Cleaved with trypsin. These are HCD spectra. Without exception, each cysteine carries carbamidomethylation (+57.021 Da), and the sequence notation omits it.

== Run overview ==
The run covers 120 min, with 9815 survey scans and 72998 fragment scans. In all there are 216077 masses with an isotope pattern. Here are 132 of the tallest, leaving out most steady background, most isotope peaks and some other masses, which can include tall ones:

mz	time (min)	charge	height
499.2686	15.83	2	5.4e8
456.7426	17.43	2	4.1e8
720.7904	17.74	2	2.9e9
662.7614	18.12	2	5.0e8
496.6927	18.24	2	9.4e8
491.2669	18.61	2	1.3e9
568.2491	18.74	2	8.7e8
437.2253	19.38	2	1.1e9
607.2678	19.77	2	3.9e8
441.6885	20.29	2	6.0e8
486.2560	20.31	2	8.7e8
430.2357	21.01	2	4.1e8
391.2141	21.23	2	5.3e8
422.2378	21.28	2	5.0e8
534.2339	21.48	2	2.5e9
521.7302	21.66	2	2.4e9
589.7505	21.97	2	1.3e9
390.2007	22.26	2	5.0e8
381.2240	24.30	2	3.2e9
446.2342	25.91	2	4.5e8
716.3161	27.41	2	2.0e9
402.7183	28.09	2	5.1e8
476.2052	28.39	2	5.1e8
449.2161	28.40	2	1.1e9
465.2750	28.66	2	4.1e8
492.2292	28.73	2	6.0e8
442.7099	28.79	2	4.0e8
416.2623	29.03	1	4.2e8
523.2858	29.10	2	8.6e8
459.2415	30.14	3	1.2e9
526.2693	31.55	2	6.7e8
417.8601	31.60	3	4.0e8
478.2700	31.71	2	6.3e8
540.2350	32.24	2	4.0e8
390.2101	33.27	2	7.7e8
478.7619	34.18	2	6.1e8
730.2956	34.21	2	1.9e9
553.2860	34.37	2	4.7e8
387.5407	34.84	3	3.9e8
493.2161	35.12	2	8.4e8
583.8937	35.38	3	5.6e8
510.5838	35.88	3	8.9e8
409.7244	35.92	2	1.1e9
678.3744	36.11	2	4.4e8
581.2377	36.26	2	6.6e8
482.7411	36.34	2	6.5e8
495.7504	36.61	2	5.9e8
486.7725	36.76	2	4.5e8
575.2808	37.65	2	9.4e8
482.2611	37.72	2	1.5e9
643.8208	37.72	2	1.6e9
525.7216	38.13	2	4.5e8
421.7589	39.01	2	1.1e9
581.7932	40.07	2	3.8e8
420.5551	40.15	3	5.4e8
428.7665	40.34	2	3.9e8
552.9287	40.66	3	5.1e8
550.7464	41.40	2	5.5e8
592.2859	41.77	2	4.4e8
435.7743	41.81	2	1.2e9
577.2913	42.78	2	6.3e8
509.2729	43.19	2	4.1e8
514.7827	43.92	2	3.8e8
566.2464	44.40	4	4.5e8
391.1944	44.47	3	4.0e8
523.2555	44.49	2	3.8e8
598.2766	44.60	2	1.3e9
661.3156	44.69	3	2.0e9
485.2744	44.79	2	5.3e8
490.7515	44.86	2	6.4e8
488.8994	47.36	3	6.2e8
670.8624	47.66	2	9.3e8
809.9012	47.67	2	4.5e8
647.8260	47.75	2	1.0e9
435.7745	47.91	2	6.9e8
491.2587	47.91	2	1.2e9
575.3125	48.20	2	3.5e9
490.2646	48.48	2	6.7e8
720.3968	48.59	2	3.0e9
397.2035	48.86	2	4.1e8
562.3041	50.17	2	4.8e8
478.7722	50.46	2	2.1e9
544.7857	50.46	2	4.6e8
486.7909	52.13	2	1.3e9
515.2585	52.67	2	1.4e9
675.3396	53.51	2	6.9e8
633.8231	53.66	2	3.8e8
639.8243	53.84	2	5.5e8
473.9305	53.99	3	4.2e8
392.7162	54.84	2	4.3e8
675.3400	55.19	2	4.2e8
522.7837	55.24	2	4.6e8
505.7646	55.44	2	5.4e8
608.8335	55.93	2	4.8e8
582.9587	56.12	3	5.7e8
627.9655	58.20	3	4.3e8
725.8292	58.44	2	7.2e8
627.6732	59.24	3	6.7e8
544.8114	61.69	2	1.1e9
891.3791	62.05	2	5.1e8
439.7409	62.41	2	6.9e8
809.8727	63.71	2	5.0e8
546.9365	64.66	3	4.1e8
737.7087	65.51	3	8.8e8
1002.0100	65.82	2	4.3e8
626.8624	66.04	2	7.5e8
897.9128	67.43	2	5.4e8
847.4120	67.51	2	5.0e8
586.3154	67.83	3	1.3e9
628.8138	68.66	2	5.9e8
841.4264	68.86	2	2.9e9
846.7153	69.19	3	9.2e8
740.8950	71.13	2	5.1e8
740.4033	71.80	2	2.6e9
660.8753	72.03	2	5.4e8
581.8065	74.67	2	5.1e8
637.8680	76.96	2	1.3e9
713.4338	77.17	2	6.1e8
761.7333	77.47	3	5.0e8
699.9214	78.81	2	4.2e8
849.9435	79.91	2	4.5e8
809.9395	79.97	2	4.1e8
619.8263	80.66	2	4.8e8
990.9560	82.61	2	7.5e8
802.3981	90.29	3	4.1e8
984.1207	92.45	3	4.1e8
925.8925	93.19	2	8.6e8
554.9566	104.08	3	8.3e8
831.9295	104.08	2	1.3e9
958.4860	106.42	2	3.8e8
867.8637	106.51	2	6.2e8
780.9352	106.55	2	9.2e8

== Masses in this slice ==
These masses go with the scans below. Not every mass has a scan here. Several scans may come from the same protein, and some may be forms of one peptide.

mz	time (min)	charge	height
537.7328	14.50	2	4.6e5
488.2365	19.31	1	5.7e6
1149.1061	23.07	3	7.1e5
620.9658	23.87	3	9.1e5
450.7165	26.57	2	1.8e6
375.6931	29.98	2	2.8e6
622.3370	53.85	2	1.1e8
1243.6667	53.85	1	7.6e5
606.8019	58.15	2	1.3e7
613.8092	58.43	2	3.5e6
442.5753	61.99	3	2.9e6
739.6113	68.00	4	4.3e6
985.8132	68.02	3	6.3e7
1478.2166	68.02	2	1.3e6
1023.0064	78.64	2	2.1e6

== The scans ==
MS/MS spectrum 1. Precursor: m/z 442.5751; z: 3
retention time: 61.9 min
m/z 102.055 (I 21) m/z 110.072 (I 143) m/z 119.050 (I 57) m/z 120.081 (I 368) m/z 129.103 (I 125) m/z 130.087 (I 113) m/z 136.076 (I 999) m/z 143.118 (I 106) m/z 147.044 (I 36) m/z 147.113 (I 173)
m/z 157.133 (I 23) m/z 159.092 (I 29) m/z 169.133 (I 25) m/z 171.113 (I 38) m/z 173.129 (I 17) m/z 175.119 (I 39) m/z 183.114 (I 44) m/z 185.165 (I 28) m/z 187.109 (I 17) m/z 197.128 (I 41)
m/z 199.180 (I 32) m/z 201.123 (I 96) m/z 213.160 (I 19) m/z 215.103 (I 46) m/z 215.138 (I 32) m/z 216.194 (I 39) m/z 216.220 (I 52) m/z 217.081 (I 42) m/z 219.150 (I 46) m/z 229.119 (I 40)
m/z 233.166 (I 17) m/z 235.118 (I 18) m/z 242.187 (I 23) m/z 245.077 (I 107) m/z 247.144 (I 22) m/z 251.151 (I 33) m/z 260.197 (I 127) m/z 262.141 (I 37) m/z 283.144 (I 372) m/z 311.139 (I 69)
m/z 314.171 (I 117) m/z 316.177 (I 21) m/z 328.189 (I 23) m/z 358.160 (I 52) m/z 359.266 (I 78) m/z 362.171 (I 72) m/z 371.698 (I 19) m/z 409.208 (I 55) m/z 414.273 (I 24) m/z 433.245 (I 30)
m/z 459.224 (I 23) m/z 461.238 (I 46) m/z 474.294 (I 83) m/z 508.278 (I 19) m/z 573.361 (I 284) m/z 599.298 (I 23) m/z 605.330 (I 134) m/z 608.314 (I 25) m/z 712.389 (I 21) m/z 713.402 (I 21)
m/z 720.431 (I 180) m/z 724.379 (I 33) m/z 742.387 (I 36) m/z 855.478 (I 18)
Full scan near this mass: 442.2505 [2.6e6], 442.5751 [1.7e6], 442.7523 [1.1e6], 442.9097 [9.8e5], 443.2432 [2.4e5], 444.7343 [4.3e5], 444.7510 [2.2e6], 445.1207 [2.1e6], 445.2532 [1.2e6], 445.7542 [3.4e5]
Fragment ions:
147.11,y1
262.14,y2
409.21,y3
508.28,y4
605.33,y5
742.39,y6
371.70,y6^2+
855.48,y7
229.12,b2
358.16,b3
129.10,y1-H2O
130.09,y1-NH3
724.38,y6-H2O
201.12,a2
362.17,internal-VFD
459.22,internal-PVFD
102.06,imm(E)
110.07,imm(H)
120.08,imm(F)
Possible peptides:
- LDELLHPVFDK, secure

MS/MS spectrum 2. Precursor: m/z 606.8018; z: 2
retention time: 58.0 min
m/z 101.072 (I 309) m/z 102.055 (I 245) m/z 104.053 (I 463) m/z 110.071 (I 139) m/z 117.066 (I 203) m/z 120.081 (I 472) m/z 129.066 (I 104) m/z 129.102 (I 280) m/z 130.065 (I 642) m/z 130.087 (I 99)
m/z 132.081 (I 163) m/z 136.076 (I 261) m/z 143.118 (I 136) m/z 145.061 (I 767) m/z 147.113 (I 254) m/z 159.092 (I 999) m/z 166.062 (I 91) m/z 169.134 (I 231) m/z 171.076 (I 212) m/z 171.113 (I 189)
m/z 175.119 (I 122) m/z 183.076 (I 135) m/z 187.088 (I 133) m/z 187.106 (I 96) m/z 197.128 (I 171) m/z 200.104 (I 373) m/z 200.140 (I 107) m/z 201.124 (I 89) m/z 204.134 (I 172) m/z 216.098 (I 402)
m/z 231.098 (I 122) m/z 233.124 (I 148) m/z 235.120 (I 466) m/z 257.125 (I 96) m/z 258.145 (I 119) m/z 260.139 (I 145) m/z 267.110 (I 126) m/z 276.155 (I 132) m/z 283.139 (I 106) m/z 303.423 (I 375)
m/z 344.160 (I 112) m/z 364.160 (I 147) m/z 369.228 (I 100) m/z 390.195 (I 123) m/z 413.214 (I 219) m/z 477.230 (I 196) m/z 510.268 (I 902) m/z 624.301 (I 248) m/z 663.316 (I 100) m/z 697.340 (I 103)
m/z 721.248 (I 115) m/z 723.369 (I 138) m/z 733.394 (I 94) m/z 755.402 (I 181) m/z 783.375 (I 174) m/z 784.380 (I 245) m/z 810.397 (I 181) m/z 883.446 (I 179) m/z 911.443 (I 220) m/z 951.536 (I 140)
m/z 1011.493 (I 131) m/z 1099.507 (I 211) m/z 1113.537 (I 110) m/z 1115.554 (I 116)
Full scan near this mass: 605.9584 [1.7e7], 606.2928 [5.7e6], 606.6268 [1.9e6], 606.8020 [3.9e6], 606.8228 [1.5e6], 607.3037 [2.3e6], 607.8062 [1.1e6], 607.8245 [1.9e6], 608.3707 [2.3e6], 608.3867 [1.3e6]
Fragment ions:
147.11,y1
204.13,y2
390.20,y4
477.23,y5
624.30,y6
723.37,y7
810.40,y8
911.44,y9
1099.51,y11
171.11,b2
129.10,y1-H2O
130.09,y1-NH3
187.11,y2-NH3
143.12,a2
104.05,imm(M)
120.08,imm(F)
Possible peptides:
- IGMTSVFSADGK, secure
Apparently also in the isolation window: SGAQATWTEVSWPHEK [z=3] - b2 145.06, b3 216.10, y2 276.16, y3 413.21, y4 510.27, y6 783.38, y8 1011.49

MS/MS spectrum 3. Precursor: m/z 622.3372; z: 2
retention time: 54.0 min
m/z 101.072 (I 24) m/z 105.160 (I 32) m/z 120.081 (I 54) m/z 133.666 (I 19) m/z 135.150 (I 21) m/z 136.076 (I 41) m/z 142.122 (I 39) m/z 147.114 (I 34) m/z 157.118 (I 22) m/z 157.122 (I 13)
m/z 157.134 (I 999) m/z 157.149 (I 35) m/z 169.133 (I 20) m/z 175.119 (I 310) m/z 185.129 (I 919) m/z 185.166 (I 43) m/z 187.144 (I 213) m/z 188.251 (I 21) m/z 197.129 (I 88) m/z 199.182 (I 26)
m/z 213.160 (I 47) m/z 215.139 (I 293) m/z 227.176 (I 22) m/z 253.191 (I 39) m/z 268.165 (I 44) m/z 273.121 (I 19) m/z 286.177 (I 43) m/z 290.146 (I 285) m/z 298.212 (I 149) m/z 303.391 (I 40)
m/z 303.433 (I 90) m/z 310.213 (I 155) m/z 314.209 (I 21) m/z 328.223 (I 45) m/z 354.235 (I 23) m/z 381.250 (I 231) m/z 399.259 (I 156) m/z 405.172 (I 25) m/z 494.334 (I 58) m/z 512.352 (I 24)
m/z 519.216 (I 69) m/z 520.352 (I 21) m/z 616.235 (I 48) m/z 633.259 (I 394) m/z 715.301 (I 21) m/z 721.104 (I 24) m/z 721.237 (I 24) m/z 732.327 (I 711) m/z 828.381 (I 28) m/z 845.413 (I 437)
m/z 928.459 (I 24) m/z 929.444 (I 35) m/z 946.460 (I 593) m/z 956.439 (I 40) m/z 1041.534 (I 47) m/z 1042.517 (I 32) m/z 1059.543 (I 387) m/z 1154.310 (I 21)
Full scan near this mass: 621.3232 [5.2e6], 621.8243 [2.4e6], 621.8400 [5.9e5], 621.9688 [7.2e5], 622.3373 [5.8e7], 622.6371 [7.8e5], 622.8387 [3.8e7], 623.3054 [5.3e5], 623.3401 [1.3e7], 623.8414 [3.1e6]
Fragment ions:
175.12,y1
290.15,y2
405.17,y3
519.22,y4
633.26,y5
732.33,y6
845.41,y7
946.46,y8
1059.54,y9
185.13,b2
298.21,b3
399.26,b4
273.12,y2-NH3
616.24,y5-NH3
715.30,y6-NH3
828.38,y7-NH3
1041.53,y9-H2O
1042.52,y9-NH3
381.25,b4-H2O
494.33,b5-H2O
157.13,a2
185.17,internal-LV-CO
187.14,internal-LT-CO
197.13,internal-LT-H2O
199.18,internal-IL-CO
213.16,internal-LV
215.14,internal-LT
227.18,internal-IL
310.21,internal-ILT-H2O
314.21,internal-TLV
328.22,internal-ILT
Possible peptides:
- AILTLVNNDDR, secure

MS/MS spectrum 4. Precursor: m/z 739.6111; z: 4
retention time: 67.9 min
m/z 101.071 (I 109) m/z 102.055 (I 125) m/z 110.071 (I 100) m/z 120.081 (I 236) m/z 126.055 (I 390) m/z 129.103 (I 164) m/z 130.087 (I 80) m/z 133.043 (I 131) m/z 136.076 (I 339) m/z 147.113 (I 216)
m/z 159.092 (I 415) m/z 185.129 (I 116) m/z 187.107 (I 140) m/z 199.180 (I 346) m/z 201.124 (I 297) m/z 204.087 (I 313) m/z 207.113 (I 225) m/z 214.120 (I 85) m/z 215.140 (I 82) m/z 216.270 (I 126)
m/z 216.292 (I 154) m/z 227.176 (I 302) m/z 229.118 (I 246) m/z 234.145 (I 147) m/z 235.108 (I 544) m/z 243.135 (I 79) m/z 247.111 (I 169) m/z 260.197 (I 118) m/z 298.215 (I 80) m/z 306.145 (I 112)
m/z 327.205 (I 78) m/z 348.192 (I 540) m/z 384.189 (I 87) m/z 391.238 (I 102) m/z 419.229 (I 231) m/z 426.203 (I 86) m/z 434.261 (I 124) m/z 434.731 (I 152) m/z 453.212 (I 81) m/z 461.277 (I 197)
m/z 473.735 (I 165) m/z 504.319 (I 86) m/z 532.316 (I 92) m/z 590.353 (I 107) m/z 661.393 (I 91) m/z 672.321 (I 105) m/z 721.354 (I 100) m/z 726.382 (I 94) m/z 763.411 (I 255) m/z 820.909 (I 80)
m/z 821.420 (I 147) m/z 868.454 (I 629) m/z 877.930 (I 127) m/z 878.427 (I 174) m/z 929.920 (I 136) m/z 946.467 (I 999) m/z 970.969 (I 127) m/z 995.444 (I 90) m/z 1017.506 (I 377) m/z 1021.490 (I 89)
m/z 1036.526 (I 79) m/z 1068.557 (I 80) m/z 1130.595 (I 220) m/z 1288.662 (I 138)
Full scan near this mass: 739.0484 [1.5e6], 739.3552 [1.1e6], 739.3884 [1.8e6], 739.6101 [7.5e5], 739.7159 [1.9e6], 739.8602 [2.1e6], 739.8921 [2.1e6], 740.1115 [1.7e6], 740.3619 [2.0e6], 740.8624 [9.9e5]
Fragment ions:
147.11,y1
234.15,y2
434.26,y4
590.35,y6
661.39,y7
821.42,y8
1288.66,y12
820.91,y15^2+
877.93,y16^2+
970.97,y17^2+
1021.49,y18^2+
229.12,b2
672.32,b7
129.10,y1-H2O
130.09,y1-NH3
201.12,a2
101.07,imm(Q)
102.06,imm(E)
110.07,imm(H)
133.04,imm(C(cam))
159.09,imm(W)
878.43,y16^2+ isotope
Possible peptides:
- VESEGGLIETWNSQHPELQCAGVTVSK, secure

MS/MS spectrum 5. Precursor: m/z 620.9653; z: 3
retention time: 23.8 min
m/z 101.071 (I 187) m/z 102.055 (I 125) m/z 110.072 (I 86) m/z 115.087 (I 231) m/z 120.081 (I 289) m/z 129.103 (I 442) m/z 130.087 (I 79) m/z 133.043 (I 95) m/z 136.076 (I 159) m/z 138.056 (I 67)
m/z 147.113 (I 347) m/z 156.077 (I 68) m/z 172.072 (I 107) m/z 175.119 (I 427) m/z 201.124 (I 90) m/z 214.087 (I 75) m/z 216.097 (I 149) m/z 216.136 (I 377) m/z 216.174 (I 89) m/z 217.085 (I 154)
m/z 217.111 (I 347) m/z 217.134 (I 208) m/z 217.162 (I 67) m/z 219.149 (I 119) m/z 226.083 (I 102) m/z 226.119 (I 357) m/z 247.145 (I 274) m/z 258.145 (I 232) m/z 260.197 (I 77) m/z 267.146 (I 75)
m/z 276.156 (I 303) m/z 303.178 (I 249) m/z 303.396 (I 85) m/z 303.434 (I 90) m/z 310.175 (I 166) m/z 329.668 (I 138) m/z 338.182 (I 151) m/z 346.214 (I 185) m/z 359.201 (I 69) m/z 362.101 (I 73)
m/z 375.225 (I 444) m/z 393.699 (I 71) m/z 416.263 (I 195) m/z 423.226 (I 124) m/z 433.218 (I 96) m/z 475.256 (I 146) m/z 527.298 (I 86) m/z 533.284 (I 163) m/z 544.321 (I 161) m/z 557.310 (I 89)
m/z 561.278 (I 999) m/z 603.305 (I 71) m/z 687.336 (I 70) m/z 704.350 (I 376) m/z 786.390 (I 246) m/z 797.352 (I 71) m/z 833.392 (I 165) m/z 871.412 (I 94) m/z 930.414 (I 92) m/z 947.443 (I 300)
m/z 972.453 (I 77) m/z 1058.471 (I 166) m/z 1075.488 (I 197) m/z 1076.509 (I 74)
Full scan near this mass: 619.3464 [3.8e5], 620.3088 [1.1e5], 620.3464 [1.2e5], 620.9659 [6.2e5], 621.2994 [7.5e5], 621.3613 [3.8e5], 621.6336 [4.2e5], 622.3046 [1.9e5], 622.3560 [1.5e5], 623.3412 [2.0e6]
Fragment ions:
175.12,y1
303.18,y2
416.26,y3
544.32,y4
704.35,y5
833.39,y6
947.44,y7
1075.49,y8
433.22,b3
217.11,b3^2+
561.28,b4
329.67,b5^2+
786.39,b6
393.70,b6^2+
527.30,y4-NH3
930.41,y7-NH3
1058.47,y8-NH3
533.28,a4
226.12,internal-QP
101.07,imm(Q)
102.06,imm(E)
120.08,imm(F)
133.04,imm(C(cam))
Possible peptides:
- FREQPQQNECQIQR, secure

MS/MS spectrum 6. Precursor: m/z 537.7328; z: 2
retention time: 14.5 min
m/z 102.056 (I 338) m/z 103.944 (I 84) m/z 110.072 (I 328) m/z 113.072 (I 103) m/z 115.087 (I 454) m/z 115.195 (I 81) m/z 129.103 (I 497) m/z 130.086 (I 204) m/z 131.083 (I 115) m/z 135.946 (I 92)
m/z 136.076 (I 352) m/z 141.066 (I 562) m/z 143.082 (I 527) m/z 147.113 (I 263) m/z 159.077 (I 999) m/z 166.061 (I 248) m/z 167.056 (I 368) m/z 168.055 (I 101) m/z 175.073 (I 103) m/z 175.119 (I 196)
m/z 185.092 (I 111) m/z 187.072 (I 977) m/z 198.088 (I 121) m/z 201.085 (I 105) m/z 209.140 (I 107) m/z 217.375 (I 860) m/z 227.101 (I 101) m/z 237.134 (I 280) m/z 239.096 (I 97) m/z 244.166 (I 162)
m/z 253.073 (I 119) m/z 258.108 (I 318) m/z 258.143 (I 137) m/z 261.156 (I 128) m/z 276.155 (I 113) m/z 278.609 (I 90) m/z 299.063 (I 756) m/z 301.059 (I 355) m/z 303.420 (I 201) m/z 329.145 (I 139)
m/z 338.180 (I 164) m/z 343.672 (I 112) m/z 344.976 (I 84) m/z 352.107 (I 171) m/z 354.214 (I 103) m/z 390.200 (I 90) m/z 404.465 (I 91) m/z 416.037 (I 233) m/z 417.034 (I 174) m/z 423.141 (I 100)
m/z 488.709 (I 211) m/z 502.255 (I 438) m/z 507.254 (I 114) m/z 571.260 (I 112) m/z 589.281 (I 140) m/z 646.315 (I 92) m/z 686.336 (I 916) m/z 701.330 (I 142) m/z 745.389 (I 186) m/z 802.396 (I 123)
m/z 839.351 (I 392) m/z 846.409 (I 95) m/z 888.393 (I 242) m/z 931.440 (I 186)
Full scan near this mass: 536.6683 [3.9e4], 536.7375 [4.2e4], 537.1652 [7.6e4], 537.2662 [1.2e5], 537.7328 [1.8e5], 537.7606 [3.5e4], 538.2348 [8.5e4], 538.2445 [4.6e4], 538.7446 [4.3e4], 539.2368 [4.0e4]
Fragment ions:
147.11,y1
276.16,y2
502.26,y4
589.28,y5
686.34,y6
343.67,y6^2+
888.39,y8
187.07,b2
129.10,y1-H2O
130.09,y1-NH3
258.14,y2-H2O
159.08,a2
102.06,imm(E)
Possible peptides:
- GESDPSPEEK, probable

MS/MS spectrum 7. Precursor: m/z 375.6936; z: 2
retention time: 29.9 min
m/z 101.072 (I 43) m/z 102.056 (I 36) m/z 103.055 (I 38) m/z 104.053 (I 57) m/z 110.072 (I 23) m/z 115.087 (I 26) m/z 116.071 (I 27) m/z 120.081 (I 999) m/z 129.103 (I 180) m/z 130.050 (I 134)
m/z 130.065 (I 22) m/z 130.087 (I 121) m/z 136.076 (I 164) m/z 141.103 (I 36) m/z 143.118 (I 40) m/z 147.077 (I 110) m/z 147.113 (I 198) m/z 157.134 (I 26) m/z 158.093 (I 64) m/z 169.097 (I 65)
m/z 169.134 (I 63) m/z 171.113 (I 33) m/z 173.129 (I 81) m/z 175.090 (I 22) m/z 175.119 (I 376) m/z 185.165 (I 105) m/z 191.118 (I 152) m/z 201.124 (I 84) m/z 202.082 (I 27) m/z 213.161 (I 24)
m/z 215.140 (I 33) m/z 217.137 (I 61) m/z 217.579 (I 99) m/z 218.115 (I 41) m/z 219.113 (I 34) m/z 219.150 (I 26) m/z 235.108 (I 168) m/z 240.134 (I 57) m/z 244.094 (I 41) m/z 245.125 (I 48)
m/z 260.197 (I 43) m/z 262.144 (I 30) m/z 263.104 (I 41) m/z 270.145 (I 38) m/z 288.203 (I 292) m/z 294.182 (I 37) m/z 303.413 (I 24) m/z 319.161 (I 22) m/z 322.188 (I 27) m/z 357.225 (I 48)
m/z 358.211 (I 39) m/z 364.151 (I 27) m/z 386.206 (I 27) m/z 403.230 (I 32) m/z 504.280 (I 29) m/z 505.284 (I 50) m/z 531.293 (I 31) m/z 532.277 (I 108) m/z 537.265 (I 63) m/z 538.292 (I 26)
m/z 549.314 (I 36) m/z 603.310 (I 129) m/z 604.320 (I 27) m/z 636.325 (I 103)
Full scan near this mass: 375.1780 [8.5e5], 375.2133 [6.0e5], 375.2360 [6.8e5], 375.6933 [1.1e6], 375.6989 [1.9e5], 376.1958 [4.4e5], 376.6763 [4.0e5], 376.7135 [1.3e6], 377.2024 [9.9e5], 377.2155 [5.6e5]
Fragment ions:
147.08,y1
218.12,y2
171.11,b2
386.21,b5
130.05,y1-NH3
143.12,a2
358.21,a5
202.08,internal-GGS
101.07,imm(Q)
120.08,imm(F)
Possible peptides:
- LGGSAFAQ, uncertain

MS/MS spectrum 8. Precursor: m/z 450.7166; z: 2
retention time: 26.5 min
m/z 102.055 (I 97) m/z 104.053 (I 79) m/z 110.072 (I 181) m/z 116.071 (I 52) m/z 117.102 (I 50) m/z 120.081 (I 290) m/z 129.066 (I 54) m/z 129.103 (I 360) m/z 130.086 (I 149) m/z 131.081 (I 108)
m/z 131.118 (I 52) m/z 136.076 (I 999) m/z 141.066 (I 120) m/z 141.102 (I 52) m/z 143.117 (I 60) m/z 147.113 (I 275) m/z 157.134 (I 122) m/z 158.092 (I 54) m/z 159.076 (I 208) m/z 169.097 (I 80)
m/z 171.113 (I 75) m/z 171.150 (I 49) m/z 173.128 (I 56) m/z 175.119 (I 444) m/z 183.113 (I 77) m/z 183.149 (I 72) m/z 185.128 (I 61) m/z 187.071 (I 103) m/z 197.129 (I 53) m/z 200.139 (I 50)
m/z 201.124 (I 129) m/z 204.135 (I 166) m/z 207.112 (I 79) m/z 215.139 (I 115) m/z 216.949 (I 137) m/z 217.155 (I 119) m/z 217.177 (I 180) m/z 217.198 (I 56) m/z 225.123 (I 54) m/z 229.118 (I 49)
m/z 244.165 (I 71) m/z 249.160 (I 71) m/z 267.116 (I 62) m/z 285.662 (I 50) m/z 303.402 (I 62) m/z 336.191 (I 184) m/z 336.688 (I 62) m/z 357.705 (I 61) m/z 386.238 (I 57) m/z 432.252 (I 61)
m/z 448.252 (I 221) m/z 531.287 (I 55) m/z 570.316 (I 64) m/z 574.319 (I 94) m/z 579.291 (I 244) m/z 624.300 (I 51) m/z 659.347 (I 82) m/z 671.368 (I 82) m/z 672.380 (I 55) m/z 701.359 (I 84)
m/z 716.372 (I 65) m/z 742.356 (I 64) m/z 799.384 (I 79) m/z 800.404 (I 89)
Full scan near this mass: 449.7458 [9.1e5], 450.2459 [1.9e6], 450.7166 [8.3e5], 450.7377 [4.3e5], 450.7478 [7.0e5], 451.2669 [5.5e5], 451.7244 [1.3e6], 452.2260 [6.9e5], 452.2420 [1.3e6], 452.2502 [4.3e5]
Fragment ions:
175.12,y1
448.25,y4
579.29,y5
742.36,y6
799.38,y7
159.08,b2
158.09,y1-NH3
141.07,b2-H2O
131.08,a2
104.05,imm(M)
136.08,imm(Y)
Possible peptides:
- TGYMSSVR, secure

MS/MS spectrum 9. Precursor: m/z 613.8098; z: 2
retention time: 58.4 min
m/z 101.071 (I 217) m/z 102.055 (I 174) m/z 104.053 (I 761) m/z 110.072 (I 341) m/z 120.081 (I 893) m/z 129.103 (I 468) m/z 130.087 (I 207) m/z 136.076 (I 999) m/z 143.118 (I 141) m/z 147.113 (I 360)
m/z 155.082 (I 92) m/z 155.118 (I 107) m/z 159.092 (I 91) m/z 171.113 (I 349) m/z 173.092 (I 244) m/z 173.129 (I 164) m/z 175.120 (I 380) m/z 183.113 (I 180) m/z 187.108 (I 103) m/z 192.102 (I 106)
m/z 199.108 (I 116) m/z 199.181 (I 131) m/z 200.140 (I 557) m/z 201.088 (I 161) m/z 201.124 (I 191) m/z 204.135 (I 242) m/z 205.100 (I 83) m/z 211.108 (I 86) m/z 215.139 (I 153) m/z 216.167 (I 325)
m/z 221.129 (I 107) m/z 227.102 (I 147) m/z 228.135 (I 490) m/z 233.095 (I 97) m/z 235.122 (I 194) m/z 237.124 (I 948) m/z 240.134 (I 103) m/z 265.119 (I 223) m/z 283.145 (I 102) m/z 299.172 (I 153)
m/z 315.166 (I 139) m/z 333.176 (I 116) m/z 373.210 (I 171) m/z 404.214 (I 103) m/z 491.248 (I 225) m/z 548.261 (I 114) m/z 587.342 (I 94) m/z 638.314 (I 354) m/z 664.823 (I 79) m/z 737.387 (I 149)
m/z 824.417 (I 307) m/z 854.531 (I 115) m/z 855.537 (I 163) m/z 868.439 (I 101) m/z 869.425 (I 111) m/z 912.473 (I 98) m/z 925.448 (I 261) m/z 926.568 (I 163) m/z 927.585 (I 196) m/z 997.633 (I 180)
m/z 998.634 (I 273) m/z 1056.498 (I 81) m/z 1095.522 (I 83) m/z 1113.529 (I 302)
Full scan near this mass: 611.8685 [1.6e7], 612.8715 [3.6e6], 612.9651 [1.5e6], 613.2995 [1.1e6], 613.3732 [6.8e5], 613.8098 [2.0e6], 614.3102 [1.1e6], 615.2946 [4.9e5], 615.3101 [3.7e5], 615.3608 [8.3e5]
Fragment ions: nothing assigned
Possible peptides: unassigned

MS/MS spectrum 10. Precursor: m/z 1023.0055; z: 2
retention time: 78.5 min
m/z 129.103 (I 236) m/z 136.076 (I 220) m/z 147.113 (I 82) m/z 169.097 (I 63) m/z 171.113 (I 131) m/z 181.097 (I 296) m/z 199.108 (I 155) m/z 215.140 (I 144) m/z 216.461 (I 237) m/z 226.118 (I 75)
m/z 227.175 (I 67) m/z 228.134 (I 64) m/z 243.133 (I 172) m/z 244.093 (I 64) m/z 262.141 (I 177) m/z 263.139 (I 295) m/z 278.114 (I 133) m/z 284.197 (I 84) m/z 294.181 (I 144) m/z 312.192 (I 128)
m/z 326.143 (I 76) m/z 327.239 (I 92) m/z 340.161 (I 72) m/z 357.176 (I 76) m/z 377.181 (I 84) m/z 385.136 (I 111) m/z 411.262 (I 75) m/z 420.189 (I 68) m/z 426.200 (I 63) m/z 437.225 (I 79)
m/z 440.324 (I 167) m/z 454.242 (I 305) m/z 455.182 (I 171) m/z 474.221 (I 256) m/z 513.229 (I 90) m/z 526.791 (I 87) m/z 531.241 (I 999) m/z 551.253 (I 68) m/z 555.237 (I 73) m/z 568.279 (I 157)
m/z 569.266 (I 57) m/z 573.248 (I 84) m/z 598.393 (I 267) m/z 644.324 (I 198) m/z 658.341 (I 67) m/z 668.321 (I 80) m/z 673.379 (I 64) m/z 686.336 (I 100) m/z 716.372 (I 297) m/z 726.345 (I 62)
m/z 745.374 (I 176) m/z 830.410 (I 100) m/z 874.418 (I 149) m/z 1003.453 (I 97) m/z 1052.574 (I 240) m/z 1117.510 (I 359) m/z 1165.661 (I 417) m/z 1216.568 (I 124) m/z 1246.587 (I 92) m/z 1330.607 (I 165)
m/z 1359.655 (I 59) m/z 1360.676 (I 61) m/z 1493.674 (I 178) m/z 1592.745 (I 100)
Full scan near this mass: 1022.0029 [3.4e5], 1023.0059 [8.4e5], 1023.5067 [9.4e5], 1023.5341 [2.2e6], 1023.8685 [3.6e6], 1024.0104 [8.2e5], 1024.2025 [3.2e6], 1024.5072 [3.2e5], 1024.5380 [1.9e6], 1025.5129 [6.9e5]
Fragment ions:
263.14,y2
716.37,y6
830.41,y7
1246.59,y10
1359.66,y11
243.13,b2
573.25,b6
686.34,b7
555.24,b6-H2O
668.32,b7-H2O
215.14,a2
658.34,a7
Possible peptides:
- IESEGGLIETWNPNNKPF, probable

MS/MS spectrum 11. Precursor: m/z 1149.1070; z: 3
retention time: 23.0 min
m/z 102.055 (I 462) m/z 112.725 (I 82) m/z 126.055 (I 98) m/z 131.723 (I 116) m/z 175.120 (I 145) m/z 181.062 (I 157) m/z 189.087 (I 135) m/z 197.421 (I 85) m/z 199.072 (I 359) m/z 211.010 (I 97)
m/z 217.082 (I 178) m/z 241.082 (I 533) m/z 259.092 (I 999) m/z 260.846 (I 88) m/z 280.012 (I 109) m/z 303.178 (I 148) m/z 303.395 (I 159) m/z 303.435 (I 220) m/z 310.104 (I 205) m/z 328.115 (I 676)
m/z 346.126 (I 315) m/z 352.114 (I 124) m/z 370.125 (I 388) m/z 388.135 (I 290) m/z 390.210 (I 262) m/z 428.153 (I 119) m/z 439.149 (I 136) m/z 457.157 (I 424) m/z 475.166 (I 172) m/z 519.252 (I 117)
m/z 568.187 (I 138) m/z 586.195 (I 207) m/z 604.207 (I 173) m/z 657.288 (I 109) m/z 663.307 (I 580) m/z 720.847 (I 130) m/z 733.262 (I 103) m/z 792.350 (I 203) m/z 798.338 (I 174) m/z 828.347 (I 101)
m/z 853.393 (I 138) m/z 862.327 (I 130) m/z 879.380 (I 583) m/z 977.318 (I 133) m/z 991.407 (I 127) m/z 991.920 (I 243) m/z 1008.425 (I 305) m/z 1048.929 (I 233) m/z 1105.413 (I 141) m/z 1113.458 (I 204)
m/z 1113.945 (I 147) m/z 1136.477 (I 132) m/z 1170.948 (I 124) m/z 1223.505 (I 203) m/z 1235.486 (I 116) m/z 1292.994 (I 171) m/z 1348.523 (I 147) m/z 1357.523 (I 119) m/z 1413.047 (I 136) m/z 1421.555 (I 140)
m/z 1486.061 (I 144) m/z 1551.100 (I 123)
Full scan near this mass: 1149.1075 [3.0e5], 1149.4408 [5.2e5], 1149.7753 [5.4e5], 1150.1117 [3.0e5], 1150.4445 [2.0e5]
Fragment ions:
175.12,y1
303.18,y2
390.21,y3
519.25,y4
663.31,y6
792.35,y7
879.38,y8
1008.43,y9
1136.48,y10
1223.51,y11
798.34,y14^2+
991.41,y17^2+
1048.93,y18^2+
1113.46,y19^2+
1170.95,y20^2+
1421.56,y24^2+
1486.06,y25^2+
217.08,b2
346.13,b3
475.17,b4
604.21,b5
733.26,b6
977.32,b8
1348.52,y23-NH3^2+
1413.05,y24-NH3^2+
199.07,b2-H2O
328.12,b3-H2O
457.16,b4-H2O
586.20,b5-H2O
102.06,a1
189.09,a2
241.08,internal-EE-H2O
259.09,internal-EE
370.13,internal-EEE-H2O
388.14,internal-EEE
Possible peptides:
- ESEEEEEDQDEDEEQDKESQESEGSESQR, secure

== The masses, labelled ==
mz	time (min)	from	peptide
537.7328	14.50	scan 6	GESDPSPEEK
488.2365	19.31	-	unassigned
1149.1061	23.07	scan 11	ESEEEEEDQDEDEEQDKESQESEGSESQR
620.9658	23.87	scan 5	FREQPQQNECQIQR
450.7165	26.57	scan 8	TGYMSSVR
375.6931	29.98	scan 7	LGGSAFAQ (only a guess)
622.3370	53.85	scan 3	AILTLVNNDDR
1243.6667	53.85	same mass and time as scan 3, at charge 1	AILTLVNNDDR
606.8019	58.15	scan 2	IGMTSVFSADGK
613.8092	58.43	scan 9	unassigned
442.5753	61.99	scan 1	LDELLHPVFDK
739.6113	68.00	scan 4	VESEGGLIETWNSQHPELQCAGVTVSK
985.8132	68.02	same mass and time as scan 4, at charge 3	VESEGGLIETWNSQHPELQCAGVTVSK
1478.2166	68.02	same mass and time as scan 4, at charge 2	VESEGGLIETWNSQHPELQCAGVTVSK
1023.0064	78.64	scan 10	IESEGGLIETWNPNNKPF